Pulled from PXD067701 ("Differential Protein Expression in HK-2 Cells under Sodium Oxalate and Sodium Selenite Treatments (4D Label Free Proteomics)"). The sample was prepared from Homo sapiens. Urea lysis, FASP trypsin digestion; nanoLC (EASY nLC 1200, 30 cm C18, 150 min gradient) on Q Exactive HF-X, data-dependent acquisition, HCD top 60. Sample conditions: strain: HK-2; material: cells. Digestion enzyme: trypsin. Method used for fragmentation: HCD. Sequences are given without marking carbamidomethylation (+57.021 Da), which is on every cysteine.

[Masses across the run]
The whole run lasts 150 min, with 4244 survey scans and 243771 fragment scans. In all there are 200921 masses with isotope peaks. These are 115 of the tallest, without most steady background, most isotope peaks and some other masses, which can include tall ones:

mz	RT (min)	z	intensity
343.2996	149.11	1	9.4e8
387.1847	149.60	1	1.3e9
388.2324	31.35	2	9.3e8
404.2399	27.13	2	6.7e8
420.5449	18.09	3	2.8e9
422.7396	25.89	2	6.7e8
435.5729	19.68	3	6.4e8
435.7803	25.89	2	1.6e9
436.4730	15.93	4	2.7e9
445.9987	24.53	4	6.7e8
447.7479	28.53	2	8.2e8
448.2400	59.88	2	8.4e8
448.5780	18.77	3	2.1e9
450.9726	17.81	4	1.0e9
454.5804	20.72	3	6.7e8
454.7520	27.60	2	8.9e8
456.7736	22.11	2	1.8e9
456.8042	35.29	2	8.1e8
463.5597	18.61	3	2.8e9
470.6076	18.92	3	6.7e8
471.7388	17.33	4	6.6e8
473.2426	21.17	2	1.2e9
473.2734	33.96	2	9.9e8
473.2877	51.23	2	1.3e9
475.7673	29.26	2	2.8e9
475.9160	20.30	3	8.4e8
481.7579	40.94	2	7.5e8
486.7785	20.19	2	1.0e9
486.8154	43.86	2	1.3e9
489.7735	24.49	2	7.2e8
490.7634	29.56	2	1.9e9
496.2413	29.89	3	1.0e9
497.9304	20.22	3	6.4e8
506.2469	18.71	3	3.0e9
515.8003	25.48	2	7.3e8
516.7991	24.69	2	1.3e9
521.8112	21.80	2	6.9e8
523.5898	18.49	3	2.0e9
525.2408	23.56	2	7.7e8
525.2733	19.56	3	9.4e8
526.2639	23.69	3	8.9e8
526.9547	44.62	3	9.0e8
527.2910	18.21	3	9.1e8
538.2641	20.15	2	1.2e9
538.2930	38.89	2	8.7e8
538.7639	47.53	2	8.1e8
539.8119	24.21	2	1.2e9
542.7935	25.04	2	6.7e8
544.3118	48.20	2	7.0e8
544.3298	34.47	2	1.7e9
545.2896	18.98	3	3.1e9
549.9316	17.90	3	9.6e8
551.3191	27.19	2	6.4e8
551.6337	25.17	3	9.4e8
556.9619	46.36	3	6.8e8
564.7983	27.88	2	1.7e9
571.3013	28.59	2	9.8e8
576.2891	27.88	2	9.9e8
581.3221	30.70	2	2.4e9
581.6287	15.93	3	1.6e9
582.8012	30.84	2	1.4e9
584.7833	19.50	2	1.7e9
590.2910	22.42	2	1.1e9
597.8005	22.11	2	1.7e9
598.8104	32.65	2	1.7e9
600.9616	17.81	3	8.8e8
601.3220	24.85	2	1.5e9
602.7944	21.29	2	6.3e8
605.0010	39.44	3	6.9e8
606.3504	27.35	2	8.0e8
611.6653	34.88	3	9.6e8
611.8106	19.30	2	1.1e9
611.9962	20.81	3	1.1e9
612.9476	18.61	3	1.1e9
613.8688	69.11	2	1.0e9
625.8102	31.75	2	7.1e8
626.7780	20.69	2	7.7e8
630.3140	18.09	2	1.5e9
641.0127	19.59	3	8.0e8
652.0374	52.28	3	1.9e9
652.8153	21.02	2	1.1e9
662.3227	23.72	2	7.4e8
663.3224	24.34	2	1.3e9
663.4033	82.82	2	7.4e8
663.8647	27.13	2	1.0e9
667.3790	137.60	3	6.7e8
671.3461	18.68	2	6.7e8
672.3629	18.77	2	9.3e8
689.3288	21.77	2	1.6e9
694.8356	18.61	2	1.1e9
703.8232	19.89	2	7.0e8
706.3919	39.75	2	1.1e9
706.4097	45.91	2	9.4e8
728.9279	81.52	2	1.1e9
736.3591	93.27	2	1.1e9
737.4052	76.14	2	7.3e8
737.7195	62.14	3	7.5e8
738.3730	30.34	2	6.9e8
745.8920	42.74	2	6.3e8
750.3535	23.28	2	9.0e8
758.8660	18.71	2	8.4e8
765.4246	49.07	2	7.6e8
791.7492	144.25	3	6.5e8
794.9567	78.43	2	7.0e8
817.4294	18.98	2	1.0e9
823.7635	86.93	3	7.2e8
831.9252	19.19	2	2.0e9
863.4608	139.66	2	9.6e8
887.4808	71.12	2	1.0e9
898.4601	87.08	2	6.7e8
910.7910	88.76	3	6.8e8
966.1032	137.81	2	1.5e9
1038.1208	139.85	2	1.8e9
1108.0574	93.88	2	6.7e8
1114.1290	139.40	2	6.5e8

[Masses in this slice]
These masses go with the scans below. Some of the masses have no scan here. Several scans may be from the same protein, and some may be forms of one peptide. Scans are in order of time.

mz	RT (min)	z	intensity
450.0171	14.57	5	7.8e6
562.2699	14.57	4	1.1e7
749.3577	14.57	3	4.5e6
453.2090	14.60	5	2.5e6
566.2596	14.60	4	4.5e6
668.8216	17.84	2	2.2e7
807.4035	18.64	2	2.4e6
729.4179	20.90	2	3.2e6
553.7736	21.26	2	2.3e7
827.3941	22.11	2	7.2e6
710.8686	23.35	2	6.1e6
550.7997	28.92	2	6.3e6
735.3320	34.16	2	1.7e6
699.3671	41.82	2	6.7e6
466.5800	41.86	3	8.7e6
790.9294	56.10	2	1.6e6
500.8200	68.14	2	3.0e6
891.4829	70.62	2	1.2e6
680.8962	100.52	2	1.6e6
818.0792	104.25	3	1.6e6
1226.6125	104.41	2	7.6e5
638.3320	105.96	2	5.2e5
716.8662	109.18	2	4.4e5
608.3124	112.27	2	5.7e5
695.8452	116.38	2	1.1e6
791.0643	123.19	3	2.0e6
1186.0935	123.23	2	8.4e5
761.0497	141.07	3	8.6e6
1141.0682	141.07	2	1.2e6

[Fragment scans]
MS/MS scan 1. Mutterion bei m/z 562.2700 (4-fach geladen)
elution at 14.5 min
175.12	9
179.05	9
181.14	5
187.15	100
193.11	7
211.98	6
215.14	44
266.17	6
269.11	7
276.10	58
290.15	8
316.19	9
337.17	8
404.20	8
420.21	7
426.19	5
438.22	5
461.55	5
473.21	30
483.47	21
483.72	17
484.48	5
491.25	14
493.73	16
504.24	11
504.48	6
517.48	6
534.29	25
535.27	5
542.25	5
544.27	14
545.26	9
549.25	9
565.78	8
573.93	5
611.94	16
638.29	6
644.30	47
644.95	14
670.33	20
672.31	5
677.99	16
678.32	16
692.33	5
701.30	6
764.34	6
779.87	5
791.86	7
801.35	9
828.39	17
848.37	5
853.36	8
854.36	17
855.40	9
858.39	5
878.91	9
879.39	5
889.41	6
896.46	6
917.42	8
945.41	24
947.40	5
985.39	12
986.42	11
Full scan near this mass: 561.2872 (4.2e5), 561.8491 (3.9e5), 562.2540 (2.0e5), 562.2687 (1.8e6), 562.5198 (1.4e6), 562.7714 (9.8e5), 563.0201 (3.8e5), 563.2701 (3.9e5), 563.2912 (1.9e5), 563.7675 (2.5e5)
Candidates, best first:
1. TLTPGGHAEHDGKPFCHKPC: very high, 99%
Source protein: Cysteine-rich protein 2 (CRIP2, P52943)
Peak annotations: 179.05 = y1+; 276.10 = y2+; 404.20 = y3+; 701.30 = y5+; 848.37 = y6+; 945.41 = y7+; 473.21 = y7++; 565.78 = y9++; 461.55 = y11+++; 791.86 = y13++; 573.93 = y14+++; 917.42 = y16++; 611.94 = y16+++; 644.30 = y17+++; 483.47 = y17++++; 215.14 = b2+; 316.19 = b3+; 187.15 = a2+; 420.21 = int(PGGHA); 438.22 = int(HDGK); 670.33 = int(PFCHK); 483.72 = y17++++ M+1

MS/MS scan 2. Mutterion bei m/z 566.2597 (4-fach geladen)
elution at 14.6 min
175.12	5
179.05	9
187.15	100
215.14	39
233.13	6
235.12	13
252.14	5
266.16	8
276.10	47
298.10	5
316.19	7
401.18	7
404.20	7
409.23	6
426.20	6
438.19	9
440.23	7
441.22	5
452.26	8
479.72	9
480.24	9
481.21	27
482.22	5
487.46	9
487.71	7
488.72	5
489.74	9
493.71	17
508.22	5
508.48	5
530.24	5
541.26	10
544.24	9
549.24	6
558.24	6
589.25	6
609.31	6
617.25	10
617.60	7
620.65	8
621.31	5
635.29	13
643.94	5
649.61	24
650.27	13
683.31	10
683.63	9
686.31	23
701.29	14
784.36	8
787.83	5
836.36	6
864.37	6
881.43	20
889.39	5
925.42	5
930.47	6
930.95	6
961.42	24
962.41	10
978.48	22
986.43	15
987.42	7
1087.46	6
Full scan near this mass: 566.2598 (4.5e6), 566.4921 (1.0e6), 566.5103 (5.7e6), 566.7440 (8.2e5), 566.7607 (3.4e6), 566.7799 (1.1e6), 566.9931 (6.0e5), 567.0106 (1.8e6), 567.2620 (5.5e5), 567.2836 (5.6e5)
Candidates, best first:
1. TLTPGGHAEHDGQPYCHKPC: high, 90%
Source protein: Cysteine-rich protein 2 (CRIP2, P52943)
Peak annotations: 179.05 = y1+; 276.10 = y2+; 404.20 = y3+; 541.26 = y4+; 701.29 = y5+; 864.37 = y6+; 961.42 = y7+; 481.21 = y7++; 617.25 = y16+++; 649.61 = y17+++; 487.46 = y17++++; 215.14 = b2+; 316.19 = b3+; 452.26 = b5-H2O+; 187.15 = a2+; 266.16 = int(HK); 426.20 = int(CHK); 686.31 = int(PYCHK); 487.71 = y17++++ M+1

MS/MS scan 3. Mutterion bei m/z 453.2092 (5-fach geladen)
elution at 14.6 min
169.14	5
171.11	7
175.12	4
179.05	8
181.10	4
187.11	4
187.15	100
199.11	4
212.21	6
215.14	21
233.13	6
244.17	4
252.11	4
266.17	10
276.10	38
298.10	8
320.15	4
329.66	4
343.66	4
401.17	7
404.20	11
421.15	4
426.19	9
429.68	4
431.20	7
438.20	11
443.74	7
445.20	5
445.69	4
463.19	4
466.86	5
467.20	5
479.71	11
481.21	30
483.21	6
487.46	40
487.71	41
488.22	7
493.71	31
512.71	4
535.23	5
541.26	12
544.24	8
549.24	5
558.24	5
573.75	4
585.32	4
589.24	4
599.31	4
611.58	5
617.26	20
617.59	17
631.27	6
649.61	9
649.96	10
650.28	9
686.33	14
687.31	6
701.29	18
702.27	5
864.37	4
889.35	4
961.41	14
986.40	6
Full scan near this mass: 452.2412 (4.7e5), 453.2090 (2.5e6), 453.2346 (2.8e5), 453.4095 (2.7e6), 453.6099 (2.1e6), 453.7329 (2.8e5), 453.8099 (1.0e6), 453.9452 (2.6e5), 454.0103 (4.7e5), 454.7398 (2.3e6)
Same neutral mass as scan 2, in a different charge state and at about the same time. Recurring here: that scan's y3+, y4+, y5+, y6+, y7+, y7++, y16+++ and y17+++.
Candidates, best first:
1. TLTPGGHAEHDGQPYCHKPC: very high, 99%
Source protein: Cysteine-rich protein 2 (CRIP2, P52943)
Peak annotations: 179.05 = y1+; 276.10 = y2+; 404.20 = y3+; 541.26 = y4+; 701.29 = y5+; 864.37 = y6+; 961.41 = y7+; 481.21 = y7++; 573.75 = y9++; 631.27 = y10++; 466.86 = y11+++; 617.26 = y16+++; 649.61 = y17+++; 215.14 = b2+; 187.15 = a2+; 171.11 = int(TP-CO); 199.11 = int(TP); 252.11 = int(GGH); 298.10 = int(CH); 421.15 = int(PYC); 426.19 = int(CHK); 467.20 = y11+++ M+1

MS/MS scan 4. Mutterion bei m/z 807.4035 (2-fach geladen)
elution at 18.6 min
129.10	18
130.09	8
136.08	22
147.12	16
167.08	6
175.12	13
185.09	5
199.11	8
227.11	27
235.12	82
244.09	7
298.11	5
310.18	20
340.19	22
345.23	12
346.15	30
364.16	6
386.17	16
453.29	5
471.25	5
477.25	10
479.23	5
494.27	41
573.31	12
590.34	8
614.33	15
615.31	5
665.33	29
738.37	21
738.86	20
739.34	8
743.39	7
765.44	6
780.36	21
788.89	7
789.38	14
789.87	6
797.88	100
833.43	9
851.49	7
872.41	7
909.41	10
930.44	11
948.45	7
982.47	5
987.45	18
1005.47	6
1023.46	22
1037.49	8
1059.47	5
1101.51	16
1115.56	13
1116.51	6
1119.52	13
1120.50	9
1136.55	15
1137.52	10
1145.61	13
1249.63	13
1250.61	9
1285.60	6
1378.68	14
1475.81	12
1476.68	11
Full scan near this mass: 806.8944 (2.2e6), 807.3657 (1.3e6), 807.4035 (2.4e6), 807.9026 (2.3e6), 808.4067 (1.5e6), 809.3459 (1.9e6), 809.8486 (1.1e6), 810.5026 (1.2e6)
Candidates, best first:
1. AAQDIKDEEPGDLGR: high, 90%
Source protein: Death-inducer obliterator 1 (DIDO1, Q9BTC0)
Peak annotations: 175.12 = y1+; 345.23 = y3+; 614.33 = y6+; 987.45 = y9+; 386.17 = b4+; 1137.52 = b11-NH3+

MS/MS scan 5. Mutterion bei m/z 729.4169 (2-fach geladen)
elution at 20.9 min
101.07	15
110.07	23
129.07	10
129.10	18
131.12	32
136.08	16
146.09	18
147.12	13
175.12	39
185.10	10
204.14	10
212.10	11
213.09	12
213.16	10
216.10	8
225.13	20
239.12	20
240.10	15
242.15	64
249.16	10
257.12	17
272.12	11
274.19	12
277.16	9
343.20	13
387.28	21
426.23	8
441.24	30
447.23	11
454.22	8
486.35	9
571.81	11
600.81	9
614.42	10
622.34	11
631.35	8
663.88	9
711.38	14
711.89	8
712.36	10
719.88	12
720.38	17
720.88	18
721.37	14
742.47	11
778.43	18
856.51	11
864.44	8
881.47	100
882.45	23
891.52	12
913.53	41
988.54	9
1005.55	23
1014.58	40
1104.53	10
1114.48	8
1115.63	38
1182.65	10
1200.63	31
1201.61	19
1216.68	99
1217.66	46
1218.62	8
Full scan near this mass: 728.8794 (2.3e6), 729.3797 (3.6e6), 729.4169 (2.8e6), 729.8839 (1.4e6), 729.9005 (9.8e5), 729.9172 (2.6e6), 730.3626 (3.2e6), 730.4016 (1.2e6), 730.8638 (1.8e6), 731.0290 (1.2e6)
Candidates, best first:
1. IQTTTGNQQVLVR: very high, 99%
Source protein: Retinol dehydrogenase 11 (RDH11, Q8TC12)
Peak annotations: 175.12 = y1+; 274.19 = y2+; 387.28 = y3+; 486.35 = y4+; 742.47 = y6+; 856.51 = y7+; 913.53 = y8+; 1014.58 = y9+; 1115.63 = y10+; 1216.68 = y11+; 242.15 = b2+; 343.20 = b3+; 663.88 = y12-H2O++; 225.13 = b2-NH3+; 101.07 = Q immonium

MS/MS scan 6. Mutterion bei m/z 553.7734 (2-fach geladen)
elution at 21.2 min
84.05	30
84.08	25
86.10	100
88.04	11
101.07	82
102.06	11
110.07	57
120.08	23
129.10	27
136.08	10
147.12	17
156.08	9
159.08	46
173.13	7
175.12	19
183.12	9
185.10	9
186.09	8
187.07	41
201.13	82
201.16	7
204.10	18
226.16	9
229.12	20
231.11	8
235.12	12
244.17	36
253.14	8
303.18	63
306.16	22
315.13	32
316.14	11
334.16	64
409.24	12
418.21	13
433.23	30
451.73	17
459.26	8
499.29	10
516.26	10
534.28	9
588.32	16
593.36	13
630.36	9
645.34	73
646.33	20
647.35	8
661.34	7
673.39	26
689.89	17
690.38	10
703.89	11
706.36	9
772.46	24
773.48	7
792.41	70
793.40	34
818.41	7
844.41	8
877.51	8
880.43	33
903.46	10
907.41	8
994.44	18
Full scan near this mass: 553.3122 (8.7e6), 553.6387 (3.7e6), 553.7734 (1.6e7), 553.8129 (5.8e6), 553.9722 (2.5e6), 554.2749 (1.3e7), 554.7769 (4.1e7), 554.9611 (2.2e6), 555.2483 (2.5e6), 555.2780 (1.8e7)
Candidates, best first:
1. DAQFGGIDQR: very high, 99%
Source protein: Tyrosine--tRNA ligase, cytoplasmic (YARS1, P54577)
Peak annotations: 175.12 = y1+; 303.18 = y2+; 418.21 = y3+; 588.32 = y5+; 645.34 = y6+; 792.41 = y7+; 187.07 = b2+; 315.13 = b3+; 451.73 = y8-H2O++; 88.04 = a1+; 159.08 = a2+; 84.05 = Q-NH3 immonium; 86.10 = L/I immonium; 101.07 = Q immonium; 120.08 = F immonium

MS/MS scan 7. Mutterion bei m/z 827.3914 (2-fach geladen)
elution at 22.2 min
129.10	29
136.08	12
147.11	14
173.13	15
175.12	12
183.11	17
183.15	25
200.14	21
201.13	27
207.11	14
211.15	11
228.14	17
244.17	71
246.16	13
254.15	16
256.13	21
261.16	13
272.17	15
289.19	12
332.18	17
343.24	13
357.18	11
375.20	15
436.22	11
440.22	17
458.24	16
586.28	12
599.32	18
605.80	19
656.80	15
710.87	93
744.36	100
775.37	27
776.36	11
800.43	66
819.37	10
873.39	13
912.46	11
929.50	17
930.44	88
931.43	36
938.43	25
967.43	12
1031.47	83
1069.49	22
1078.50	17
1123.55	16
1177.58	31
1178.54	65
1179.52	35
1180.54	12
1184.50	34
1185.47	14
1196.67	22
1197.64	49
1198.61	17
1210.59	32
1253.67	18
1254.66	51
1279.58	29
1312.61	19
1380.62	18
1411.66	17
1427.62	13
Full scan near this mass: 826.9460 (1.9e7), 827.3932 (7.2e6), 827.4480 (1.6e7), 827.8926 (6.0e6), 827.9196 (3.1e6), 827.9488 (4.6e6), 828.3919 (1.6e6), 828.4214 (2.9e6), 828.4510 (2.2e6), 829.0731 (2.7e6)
Candidates, best first:
1. SSVTTFTGEPNTCPR: very high, 99%
Source protein: Cysteine-rich protein 2 (CRIP2, P52943)
Peak annotations: 175.12 = y1+; 272.17 = y2+; 744.36 = y6+; 873.39 = y7+; 1031.47 = y9+; 1178.54 = y10+; 1279.58 = y11+; 1380.62 = y12+; 375.20 = b4+; 775.37 = y14-NH3++; 256.13 = b3-H2O+; 357.18 = b4-H2O+; 458.24 = b5-H2O+

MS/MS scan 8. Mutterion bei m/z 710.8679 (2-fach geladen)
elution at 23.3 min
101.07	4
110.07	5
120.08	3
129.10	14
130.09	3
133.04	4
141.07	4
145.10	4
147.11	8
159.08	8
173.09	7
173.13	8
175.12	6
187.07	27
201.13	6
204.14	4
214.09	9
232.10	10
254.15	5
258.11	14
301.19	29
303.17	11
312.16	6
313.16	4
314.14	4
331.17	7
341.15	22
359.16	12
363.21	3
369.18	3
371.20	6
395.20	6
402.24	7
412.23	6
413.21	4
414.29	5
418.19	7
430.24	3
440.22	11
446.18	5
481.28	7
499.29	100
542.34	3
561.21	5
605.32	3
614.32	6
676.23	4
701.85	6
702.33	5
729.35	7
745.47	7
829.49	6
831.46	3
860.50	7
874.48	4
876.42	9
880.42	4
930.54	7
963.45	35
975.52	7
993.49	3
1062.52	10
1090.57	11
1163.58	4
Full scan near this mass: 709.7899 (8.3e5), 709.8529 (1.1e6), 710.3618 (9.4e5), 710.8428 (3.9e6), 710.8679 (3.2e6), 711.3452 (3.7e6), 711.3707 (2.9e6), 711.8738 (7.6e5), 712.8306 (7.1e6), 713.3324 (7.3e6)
Candidates, best first:
1. SSGVCTSTVQLPGK: very high, 99%
Source protein: Retinol dehydrogenase 11 (RDH11, Q8TC12)
Peak annotations: 147.11 = y1+; 204.14 = y2+; 301.19 = y3+; 542.34 = y5+; 829.49 = y8+; 930.54 = y9+; 1090.57 = y10+; 232.10 = b3+; 331.17 = b4+; 129.10 = y1-H2O+; 130.09 = y1-NH3+; 214.09 = b3-H2O+; 313.16 = b4-H2O+; 303.17 = a4+; 701.85 = prec-H2O++; 101.07 = Q immonium; 133.04 = C(cam) immonium

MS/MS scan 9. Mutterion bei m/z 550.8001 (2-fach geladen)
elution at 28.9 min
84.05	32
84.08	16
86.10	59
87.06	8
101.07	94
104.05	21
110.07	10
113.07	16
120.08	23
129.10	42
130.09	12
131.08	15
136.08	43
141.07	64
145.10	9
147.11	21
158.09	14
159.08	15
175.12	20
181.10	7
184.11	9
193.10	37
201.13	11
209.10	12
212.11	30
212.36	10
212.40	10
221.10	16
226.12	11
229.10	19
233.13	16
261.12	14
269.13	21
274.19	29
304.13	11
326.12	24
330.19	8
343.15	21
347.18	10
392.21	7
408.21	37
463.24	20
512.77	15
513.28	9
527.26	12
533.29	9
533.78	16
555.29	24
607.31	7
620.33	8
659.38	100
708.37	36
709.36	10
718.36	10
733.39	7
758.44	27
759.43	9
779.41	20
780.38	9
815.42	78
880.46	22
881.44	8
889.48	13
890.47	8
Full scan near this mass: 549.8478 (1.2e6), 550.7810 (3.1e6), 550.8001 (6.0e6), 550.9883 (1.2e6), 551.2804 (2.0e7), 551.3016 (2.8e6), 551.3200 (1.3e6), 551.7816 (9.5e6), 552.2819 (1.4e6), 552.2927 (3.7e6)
Candidates, best first:
1. NPMVPGLTGSK: very high, 98%
Source protein: Tyrosine--tRNA ligase, cytoplasmic (YARS1, P54577)
Peak annotations: 147.11 = y1+; 392.21 = y4+; 659.38 = y7+; 330.19 = y7++; 758.44 = y8+; 889.48 = y9+; 212.11 = b2+; 343.15 = b3+; 709.36 = b7+; 129.10 = y1-H2O+; 130.09 = y1-NH3+; 326.12 = b3-NH3+; 87.06 = a1+; 184.11 = a2+; 84.08 = K-NH3 immonium; 86.10 = L/I immonium; 104.05 = M immonium

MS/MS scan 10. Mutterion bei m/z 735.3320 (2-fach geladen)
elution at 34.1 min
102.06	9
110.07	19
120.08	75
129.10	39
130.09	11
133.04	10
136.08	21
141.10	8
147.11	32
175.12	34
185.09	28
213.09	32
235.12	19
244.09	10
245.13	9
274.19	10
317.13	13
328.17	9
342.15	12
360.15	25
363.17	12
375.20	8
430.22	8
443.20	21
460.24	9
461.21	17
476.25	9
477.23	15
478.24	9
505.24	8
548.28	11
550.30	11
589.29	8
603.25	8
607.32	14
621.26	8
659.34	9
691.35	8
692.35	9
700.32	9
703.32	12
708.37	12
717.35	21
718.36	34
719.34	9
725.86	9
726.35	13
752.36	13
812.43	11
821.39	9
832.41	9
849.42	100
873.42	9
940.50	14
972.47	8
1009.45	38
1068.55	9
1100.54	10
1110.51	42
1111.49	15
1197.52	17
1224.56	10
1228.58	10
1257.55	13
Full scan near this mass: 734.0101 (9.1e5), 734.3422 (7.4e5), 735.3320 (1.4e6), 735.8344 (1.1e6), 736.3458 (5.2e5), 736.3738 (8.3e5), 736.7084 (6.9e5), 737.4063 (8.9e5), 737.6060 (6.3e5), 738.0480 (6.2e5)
Candidates, best first:
1. DPFTCPGFASQDK: very high, 99%
Source protein: Death-inducer obliterator 1 (DIDO1, Q9BTC0)
Peak annotations: 147.11 = y1+; 477.23 = y4+; 548.28 = y5+; 752.36 = y7+; 849.42 = y8+; 1009.45 = y9+; 505.24 = y9++; 1110.51 = y10+; 1257.55 = y11+; 213.09 = b2+; 360.15 = b3+; 461.21 = b4+; 129.10 = y1-H2O+; 130.09 = y1-NH3+; 342.15 = b3-H2O+; 443.20 = b4-H2O+; 185.09 = a2+; 245.13 = int(PF); 363.17 = int(GFAS); 120.08 = F immonium; 133.04 = C(cam) immonium

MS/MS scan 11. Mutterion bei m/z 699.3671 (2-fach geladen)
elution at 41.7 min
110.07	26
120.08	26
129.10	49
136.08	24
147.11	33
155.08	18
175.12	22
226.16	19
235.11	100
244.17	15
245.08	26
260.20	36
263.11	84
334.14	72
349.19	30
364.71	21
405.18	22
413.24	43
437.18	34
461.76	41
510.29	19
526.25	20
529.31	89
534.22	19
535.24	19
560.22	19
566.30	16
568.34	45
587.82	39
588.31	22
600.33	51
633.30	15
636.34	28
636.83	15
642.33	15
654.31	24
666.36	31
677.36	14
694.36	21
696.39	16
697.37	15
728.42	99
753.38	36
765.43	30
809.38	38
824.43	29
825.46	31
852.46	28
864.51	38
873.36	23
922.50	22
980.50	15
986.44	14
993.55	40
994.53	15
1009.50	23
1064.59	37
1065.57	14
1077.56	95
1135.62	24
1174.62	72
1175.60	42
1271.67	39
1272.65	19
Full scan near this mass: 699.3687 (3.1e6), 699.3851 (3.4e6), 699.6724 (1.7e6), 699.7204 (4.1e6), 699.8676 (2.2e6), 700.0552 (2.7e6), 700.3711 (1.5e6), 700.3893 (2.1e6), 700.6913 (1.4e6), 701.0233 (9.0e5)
Candidates, best first:
1. DFAAEVVHPGDLK: very high, 99%
Source protein: Tyrosine--tRNA ligase, cytoplasmic (YARS1, P54577)
Peak annotations: 147.11 = y1+; 260.20 = y2+; 529.31 = y5+; 666.36 = y6+; 765.43 = y7+; 864.51 = y8+; 993.55 = y9+; 1064.59 = y10+; 1135.62 = y11+; 263.11 = b2+; 334.14 = b3+; 405.18 = b4+; 534.22 = b5+; 633.30 = b6+; 129.10 = y1-H2O+; 235.11 = a2+; 110.07 = H immonium; 120.08 = F immonium
Likely also present: KPPGPPPGPPPPQVVQMYGR (3+), giving 526.25 = y4+; 654.31 = y5+; 728.42 = b8+; 753.38 = y6+; 1077.56 = y9+; 1174.62 = y10+; 1271.67 = y11+

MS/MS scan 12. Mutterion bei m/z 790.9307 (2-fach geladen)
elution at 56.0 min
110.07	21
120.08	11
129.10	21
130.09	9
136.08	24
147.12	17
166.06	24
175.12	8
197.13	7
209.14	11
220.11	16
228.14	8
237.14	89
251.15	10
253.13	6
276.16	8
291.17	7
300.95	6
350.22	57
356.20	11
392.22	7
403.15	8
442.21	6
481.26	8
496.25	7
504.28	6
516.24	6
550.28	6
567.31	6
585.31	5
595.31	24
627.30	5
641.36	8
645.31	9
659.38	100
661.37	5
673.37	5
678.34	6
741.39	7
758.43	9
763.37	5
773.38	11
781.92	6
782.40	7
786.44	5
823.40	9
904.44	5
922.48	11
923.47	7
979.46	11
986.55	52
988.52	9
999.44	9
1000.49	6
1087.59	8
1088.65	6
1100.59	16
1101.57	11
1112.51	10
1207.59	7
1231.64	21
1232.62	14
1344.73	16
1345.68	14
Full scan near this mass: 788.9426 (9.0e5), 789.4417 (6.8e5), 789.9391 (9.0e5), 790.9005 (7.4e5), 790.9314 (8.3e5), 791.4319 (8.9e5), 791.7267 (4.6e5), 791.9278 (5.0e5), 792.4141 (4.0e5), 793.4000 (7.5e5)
Relative to scan 9, this peptide measures about 480.26 Da heavier. Shared peaks include that scan's y1+, y4+, y7+ and y8+. Moved by the same mass: that scan's b3+ to 823.40 (b7+ here).
Candidates, best first:
1. VHLMNPMVPGLTGSK: very high, 99%
Source protein: Tyrosine--tRNA ligase, cytoplasmic (YARS1, P54577)
Peak annotations: 147.12 = y1+; 291.17 = y3+; 392.22 = y4+; 659.38 = y7+; 758.43 = y8+; 986.55 = y10+; 1100.59 = y11+; 1231.64 = y12+; 1344.73 = y13+; 741.39 = y14++; 237.14 = b2+; 350.22 = b3+; 481.26 = b4+; 595.31 = b5+; 823.40 = b7+; 922.48 = b8+; 129.10 = y1-H2O+; 130.09 = y1-NH3+; 641.36 = y7-H2O+; 904.44 = b8-H2O+; 209.14 = a2+; 567.31 = a5+; 781.92 = prec-H2O++; 782.40 = prec-NH3++; 197.13 = int(VP); 251.15 = int(HL); 110.07 = H immonium

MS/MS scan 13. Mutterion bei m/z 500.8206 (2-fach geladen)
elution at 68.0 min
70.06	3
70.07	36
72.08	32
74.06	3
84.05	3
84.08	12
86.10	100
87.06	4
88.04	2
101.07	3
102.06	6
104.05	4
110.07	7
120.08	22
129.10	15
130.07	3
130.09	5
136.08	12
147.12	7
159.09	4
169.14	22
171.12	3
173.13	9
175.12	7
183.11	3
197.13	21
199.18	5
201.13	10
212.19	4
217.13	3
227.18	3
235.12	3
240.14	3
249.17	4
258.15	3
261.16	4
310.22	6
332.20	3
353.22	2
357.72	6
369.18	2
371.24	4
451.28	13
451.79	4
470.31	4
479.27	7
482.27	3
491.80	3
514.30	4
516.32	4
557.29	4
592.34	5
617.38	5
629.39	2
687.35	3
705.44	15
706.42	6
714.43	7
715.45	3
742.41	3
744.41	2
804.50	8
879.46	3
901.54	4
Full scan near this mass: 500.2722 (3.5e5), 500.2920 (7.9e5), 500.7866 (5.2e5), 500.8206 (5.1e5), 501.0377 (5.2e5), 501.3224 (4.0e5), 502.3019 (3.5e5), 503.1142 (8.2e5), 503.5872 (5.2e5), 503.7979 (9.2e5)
Candidates, best first:
1. VPVLIFANK: very high, 99%
Source protein: ADP-ribosylation factor-like protein 3 (ARL3, P36405)
Peak annotations: 147.12 = y1+; 261.16 = y2+; 332.20 = y3+; 479.27 = y4+; 240.14 = y4++; 592.34 = y5+; 705.44 = y6+; 353.22 = y6++; 804.50 = y7+; 901.54 = y8+; 451.28 = y8++; 197.13 = b2+; 129.10 = y1-H2O+; 130.09 = y1-NH3+; 169.14 = a2+; 491.80 = prec-H2O++; 199.18 = int(LI-CO); 227.18 = int(LI); 310.22 = int(PVL); 70.07 = P immonium; 72.08 = V immonium; 84.08 = K-NH3 immonium; 86.10 = L/I immonium; 87.06 = N immonium; 120.08 = F immonium

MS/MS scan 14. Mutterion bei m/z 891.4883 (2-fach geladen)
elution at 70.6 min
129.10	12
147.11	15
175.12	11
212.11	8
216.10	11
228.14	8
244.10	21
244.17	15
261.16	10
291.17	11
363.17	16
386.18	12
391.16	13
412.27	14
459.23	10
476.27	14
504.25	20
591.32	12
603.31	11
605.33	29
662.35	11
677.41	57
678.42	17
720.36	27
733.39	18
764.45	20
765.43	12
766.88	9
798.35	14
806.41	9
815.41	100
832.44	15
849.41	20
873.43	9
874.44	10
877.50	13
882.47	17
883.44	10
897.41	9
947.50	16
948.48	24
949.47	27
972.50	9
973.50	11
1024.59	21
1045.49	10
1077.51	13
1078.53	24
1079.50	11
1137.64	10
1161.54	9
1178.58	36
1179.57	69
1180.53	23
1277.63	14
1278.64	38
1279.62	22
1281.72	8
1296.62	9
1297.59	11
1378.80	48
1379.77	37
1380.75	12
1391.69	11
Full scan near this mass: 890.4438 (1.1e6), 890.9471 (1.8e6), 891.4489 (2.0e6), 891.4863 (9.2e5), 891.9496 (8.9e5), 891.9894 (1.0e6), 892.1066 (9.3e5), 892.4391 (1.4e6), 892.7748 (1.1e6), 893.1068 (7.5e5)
Candidates, best first:
1. QSSTPGSLFLSPPAPAPK: high, 85%
2. other: very low, 15%
Source protein: Serine/threonine-protein kinase WNK1 (WNK1, Q9H4A3)
Peak annotations: 147.11 = y1+; 244.17 = y2+; 412.27 = y4+; 677.41 = y7+; 764.45 = y8+; 877.50 = y9+; 1024.59 = y10+; 1281.72 = y13+; 1378.80 = y14+; 216.10 = b2+; 129.10 = y1-H2O+; 386.18 = b4-H2O+; 882.47 = prec-H2O++

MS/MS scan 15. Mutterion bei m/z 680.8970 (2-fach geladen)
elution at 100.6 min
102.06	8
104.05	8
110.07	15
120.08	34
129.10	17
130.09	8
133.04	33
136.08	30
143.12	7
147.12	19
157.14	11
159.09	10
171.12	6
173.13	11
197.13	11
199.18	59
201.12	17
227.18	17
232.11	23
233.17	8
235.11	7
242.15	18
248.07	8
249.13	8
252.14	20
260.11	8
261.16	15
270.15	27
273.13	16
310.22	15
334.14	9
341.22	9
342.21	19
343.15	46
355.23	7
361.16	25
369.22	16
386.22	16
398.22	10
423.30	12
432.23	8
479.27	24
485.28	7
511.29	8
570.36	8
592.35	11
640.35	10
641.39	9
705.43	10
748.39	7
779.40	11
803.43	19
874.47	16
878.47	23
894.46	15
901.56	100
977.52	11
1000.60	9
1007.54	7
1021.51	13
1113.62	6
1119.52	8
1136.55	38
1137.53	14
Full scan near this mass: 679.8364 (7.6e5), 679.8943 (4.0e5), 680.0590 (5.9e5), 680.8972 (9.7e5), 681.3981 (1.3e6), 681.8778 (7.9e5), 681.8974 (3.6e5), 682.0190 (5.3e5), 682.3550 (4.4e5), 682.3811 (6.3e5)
Relative to scan 13, this peptide measures about 360.15 Da heavier. The peaks in common include scan 13's y1+, y2+, y4+, y5+ and y6+.
Candidates, best first:
1. LSCVPVLIFANK: very high, 99%
Source protein: ADP-ribosylation factor-like protein 3 (ARL3, P36405)
Peak annotations: 147.12 = y1+; 261.16 = y2+; 479.27 = y4+; 592.35 = y5+; 705.43 = y6+; 901.56 = y8+; 1000.60 = y9+; 201.12 = b2+; 361.16 = b3+; 129.10 = y1-H2O+; 130.09 = y1-NH3+; 343.15 = b3-H2O+; 173.13 = a2+; 310.22 = int(PVL); 423.30 = int(PVLI); 120.08 = F immonium; 133.04 = C(cam) immonium

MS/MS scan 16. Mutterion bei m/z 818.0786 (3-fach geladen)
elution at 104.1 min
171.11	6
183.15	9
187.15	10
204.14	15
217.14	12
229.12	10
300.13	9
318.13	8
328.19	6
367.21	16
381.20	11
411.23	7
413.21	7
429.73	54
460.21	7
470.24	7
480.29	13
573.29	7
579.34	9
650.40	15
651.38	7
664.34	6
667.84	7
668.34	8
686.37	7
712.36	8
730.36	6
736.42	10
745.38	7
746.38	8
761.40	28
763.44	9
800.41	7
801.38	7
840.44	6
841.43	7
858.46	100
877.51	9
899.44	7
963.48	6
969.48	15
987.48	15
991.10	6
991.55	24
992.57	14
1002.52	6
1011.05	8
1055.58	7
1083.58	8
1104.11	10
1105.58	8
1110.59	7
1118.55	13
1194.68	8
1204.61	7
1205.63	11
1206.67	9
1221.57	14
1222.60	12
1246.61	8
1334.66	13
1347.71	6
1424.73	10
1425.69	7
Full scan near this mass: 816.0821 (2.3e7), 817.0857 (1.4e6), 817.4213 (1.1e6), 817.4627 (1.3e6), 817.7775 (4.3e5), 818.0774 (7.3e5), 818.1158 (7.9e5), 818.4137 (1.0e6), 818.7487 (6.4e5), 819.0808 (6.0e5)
Candidates, best first:
1. LGSSDILNYSGNLMEPPFQNQK: very high, 99%
Source protein: Thioredoxin domain-containing protein 9 (TXNDC9, O14530)
Peak annotations: 664.34 = y5+; 761.40 = y6+; 381.20 = y6++; 858.46 = y7+; 429.73 = y7++; 987.48 = y8+; 1118.55 = y9+; 745.38 = y13++; 171.11 = b2+; 460.21 = b5+; 573.29 = b6+; 686.37 = b7+; 800.41 = b8+; 963.48 = b9+; 1221.57 = b12+; 1334.66 = b13+; 841.43 = y7-NH3+; 969.48 = y8-H2O+

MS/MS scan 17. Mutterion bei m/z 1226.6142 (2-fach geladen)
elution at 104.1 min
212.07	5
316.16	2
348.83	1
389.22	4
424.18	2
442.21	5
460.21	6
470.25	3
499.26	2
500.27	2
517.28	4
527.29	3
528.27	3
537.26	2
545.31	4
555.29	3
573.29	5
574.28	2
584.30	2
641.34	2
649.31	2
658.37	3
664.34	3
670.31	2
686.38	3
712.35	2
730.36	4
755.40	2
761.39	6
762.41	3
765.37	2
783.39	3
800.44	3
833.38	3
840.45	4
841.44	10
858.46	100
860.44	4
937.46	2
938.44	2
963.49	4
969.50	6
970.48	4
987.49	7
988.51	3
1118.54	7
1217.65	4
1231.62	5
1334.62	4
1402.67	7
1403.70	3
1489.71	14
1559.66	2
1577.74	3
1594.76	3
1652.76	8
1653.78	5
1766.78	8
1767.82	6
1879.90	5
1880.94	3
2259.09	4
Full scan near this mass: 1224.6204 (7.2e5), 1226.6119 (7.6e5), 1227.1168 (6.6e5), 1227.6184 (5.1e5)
The same neutral mass as scan 16, in a different charge state and at about the same time. Recurring here: that scan's b6+, b7+, b9+, y5+, y6+, y7+, y8+ and y9+.
Candidates, best first:
1. LGSSDILNYSGNLMEPPFQNQK: very high, 99%
Source protein: Thioredoxin domain-containing protein 9 (TXNDC9, O14530)
Peak annotations: 389.22 = y3+; 517.28 = y4+; 664.34 = y5+; 761.39 = y6+; 858.46 = y7+; 987.49 = y8+; 1118.54 = y9+; 1231.62 = y10+; 1402.67 = y12+; 1489.71 = y13+; 1652.76 = y14+; 1766.78 = y15+; 1879.90 = y16+; 460.21 = b5+; 573.29 = b6+; 686.38 = b7+; 963.49 = b9+; 1594.76 = b15+; 841.44 = y7-NH3+; 783.39 = b8-NH3+; 1577.74 = b15-NH3+; 712.35 = int(PPFQNQ)

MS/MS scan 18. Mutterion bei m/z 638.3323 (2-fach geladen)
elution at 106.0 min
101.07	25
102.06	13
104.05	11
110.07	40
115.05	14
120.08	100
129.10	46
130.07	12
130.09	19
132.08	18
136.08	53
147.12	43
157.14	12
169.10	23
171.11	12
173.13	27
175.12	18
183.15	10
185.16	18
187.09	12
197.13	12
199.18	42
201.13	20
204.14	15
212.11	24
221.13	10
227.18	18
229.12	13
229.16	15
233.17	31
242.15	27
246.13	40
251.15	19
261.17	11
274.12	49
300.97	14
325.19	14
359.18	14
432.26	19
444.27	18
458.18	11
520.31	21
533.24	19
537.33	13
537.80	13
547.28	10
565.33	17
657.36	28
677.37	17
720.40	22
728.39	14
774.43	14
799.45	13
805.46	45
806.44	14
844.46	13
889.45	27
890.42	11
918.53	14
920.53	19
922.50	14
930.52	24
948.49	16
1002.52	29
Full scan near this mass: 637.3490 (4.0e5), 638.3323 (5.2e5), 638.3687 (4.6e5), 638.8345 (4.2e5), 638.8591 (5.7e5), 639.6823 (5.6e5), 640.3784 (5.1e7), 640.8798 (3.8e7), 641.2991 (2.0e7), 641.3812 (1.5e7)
Candidates, best first:
1. SWLDNIDWVK: very high, 99%
Source protein: CD2 antigen cytoplasmic tail-binding protein 2 (CD2BP2, O95400)
Peak annotations: 147.12 = y1+; 432.26 = y3+; 547.28 = y4+; 774.43 = y6+; 889.45 = y7+; 1002.52 = y8+; 274.12 = b2+; 129.10 = y1-H2O+; 130.09 = y1-NH3+; 246.13 = a2+

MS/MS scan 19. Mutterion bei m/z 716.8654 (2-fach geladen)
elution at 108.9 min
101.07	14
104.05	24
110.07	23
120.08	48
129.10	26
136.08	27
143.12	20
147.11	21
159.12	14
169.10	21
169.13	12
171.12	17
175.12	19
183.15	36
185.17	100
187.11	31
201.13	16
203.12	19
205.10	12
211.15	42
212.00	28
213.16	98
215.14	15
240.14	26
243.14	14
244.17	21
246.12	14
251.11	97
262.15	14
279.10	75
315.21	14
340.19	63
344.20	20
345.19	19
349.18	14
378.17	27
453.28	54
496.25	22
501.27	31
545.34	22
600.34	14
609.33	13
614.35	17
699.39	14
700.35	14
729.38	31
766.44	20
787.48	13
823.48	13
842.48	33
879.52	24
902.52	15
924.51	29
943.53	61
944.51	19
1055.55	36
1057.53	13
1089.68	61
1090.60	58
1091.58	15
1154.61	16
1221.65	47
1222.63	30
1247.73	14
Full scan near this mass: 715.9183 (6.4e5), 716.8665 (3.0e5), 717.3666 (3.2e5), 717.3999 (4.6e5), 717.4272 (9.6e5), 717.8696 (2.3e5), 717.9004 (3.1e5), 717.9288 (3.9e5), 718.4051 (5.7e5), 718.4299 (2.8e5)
Candidates, best first:
1. DYVMTTLLFSDK: high, 95%
Source protein: Pachytene checkpoint protein 2 homolog (TRIP13, Q15645)
Peak annotations: 262.15 = y2+; 349.18 = y3+; 496.25 = y4+; 609.33 = y5+; 823.48 = y7+; 924.51 = y8+; 1055.55 = y9+; 1154.61 = y10+; 279.10 = b2+; 378.17 = b3+; 129.10 = y1-H2O+; 251.11 = a2+; 104.05 = M immonium; 120.08 = F immonium; 136.08 = Y immonium

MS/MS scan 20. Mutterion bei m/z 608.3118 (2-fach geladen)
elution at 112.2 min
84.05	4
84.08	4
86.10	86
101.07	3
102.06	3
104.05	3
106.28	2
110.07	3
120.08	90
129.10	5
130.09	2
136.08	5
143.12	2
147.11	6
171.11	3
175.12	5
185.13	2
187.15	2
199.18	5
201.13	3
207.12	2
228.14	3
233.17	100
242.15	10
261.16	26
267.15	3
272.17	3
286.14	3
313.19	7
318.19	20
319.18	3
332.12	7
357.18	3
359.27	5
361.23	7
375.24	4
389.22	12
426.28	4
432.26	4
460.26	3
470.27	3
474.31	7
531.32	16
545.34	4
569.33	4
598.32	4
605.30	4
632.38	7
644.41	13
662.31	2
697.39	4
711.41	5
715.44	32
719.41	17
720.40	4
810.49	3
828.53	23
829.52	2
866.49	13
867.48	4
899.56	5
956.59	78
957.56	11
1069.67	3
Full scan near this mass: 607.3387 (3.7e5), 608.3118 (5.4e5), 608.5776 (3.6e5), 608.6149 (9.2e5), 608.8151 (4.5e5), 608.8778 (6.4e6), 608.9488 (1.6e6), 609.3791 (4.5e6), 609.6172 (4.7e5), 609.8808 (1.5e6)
Candidates, best first:
1. DSFFSSLLSGR: high, 85%
2. other: very low, 15%
Source protein: SH3KBP1-binding protein 1 (SHKBP1, Q8TBC3) (or a close relative)
Peak annotations: 175.12 = y1+; 319.18 = y3+; 432.26 = y4+; 545.34 = y5+; 632.38 = y6+; 719.41 = y7+; 866.49 = y8+; 332.12 = b3-H2O+; 86.10 = L/I immonium; 120.08 = F immonium

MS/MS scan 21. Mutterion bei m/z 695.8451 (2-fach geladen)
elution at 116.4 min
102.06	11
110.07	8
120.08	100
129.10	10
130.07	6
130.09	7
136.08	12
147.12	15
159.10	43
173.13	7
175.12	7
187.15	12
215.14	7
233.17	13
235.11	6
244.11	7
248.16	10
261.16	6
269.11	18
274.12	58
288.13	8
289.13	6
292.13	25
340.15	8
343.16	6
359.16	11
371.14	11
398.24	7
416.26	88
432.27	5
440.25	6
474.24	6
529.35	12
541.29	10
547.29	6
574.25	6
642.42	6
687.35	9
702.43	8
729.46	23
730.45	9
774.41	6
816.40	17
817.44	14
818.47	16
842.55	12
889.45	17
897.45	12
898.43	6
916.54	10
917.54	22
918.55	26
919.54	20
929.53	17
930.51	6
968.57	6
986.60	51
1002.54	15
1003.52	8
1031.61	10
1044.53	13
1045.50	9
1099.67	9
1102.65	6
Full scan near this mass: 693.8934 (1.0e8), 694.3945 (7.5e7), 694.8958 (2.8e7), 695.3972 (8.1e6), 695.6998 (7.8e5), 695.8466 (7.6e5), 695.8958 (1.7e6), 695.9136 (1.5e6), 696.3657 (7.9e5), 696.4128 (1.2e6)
Compared with scan 18, this peptide measures about 115.03 Da heavier. Shared peaks include that scan's y1+, y3+, y4+, y6+, y7+ and y8+.
Candidates, best first:
1. DSWLDNIDWVK: high, 90%
Source protein: CD2 antigen cytoplasmic tail-binding protein 2 (CD2BP2, O95400)
Peak annotations: 147.12 = y1+; 432.27 = y3+; 547.29 = y4+; 774.41 = y6+; 889.45 = y7+; 1002.54 = y8+; 129.10 = y1-H2O+; 130.09 = y1-NH3+; 371.14 = b3-H2O+; 159.10 = W immonium

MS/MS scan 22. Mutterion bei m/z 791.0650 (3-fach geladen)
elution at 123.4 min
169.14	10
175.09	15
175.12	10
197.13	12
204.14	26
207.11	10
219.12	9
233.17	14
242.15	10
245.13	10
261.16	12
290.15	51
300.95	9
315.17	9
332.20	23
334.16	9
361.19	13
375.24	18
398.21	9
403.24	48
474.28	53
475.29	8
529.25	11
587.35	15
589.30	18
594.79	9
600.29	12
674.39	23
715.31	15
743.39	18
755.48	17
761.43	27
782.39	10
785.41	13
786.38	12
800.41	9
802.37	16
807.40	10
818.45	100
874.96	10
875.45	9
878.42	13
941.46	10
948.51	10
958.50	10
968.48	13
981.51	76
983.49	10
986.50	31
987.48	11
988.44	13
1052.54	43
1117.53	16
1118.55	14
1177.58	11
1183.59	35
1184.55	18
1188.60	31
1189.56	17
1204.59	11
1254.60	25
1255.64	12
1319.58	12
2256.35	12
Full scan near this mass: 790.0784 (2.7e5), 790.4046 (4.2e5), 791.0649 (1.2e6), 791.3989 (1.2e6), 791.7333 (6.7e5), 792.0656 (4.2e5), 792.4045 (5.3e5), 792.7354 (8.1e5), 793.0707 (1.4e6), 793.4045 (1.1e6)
Candidates, best first:
1. AAFLADPVSNMAMAYGSSLAAQGK: very high, 99%
Source protein: Protein YIF1B (YIF1B, Q5BJH7)
Peak annotations: 204.14 = y2+; 332.20 = y3+; 587.35 = y6+; 674.39 = y7+; 761.43 = y8+; 818.45 = y9+; 981.51 = y10+; 1052.54 = y11+; 1183.59 = y12+; 1254.60 = y13+; 290.15 = b3+; 403.24 = b4+; 474.28 = b5+; 589.30 = b6+; 785.41 = b8+; 986.50 = b10+; 1117.53 = b11+; 1188.60 = b12+; 315.17 = y3-NH3+; 968.48 = b10-H2O+; 375.24 = a4+; 169.14 = int(PV-CO); 197.13 = int(PV); 219.12 = int(AF); 261.16 = int(FL); 398.21 = int(PVSN); 600.29 = int(PVSNMA)

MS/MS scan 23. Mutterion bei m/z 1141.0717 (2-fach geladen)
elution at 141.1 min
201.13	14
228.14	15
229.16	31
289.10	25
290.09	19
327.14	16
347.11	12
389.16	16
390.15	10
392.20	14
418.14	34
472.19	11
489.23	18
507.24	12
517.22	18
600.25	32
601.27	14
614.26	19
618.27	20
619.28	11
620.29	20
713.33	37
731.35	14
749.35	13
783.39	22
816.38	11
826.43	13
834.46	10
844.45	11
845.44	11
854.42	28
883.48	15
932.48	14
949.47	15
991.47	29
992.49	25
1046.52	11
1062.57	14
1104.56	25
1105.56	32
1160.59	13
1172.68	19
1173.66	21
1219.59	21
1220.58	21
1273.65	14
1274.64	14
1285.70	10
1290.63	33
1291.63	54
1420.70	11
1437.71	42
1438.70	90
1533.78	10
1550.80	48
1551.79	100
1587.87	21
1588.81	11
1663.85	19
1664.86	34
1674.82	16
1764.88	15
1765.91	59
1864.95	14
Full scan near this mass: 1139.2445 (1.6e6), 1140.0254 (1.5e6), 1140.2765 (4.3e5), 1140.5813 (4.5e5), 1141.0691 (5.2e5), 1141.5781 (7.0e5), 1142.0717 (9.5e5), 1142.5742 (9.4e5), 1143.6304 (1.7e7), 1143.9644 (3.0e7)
Candidates, best first:
1. AGCEVTILFADLHAYLDNMK: very high, 99%
Source protein: Tyrosine--tRNA ligase, cytoplasmic (YARS1, P54577)
Peak annotations: 392.20 = y3+; 783.39 = y6+; 854.42 = y7+; 1104.56 = y9+; 1219.59 = y10+; 1437.71 = y12+; 1550.80 = y13+; 1663.85 = y14+; 1764.88 = y15+; 932.48 = y16++; 1105.56 = y19++; 289.10 = b3+; 418.14 = b4+; 517.22 = b5+; 618.27 = b6+; 731.35 = b7+; 844.45 = b8+; 991.47 = b9+; 1290.63 = b12+; 1533.78 = y13-NH3+; 600.25 = b6-H2O+; 713.33 = b7-H2O+; 826.43 = b8-H2O+; 1220.58 = y10+ M+1; 1664.86 = y14+ M+1

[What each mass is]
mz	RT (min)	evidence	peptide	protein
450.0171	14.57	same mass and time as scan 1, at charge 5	TLTPGGHAEHDGKPFCHKPC	CRIP2
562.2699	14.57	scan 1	TLTPGGHAEHDGKPFCHKPC	CRIP2
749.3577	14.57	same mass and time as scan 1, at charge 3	TLTPGGHAEHDGKPFCHKPC	CRIP2
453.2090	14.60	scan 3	TLTPGGHAEHDGQPYCHKPC	CRIP2
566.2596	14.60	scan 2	TLTPGGHAEHDGQPYCHKPC	CRIP2
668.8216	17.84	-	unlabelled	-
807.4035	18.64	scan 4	AAQDIKDEEPGDLGR	DIDO1
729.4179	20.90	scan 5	IQTTTGNQQVLVR	RDH11
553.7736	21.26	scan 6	DAQFGGIDQR	YARS1
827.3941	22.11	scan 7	SSVTTFTGEPNTCPR	CRIP2
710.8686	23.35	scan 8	SSGVCTSTVQLPGK	RDH11
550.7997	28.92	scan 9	NPMVPGLTGSK	YARS1
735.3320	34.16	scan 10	DPFTCPGFASQDK	DIDO1
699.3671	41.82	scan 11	DFAAEVVHPGDLK	YARS1
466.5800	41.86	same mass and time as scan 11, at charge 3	DFAAEVVHPGDLK	YARS1
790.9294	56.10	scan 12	VHLMNPMVPGLTGSK	YARS1
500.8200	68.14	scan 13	VPVLIFANK	ARL3
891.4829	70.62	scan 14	QSSTPGSLFLSPPAPAPK	WNK1
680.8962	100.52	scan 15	LSCVPVLIFANK	ARL3
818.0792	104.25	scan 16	LGSSDILNYSGNLMEPPFQNQK	TXNDC9
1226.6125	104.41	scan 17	LGSSDILNYSGNLMEPPFQNQK	TXNDC9
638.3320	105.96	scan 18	SWLDNIDWVK	CD2BP2
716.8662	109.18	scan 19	DYVMTTLLFSDK	TRIP13
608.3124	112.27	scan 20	DSFFSSLLSGR	SHKBP1 (or a close relative)
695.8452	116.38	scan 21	DSWLDNIDWVK	CD2BP2
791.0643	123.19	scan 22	AAFLADPVSNMAMAYGSSLAAQGK	YIF1B
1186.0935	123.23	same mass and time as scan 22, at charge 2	AAFLADPVSNMAMAYGSSLAAQGK	YIF1B
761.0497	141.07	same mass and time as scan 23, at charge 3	AGCEVTILFADLHAYLDNMK	YARS1
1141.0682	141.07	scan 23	AGCEVTILFADLHAYLDNMK	YARS1

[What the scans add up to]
- Scans 1, 2, 3 and 7: 3 peptides of Cysteine-rich protein 2 (CRIP2, P52943). These scans cover residues 38-57, 114-128 and 159-178 of its 208 residues.
- Scans 4 and 10: 2 peptides of Death-inducer obliterator 1 (DIDO1, Q9BTC0). These scans cover residues 242-256 and 1681-1693 of its 2240 residues.
- Scans 5 and 8: 2 peptides of Retinol dehydrogenase 11 (RDH11, Q8TC12). These scans cover residues 29-42 and 85-97 of its 318 residues.
- Scans 6, 9, 11, 12 and 23: 5 peptides of Tyrosine--tRNA ligase, cytoplasmic (YARS1, P54577). These scans cover residues 65-84, 180-189, 208-222 and 298-310 of its 528 residues.
- Scans 13 and 15: 2 peptides of ADP-ribosylation factor-like protein 3 (ARL3, P36405). These scans cover residues 116-127 of its 182 residues.
- Scans 18 and 21: 2 peptides of CD2 antigen cytoplasmic tail-binding protein 2 (CD2BP2, O95400). These scans cover residues 117-127 of its 341 residues.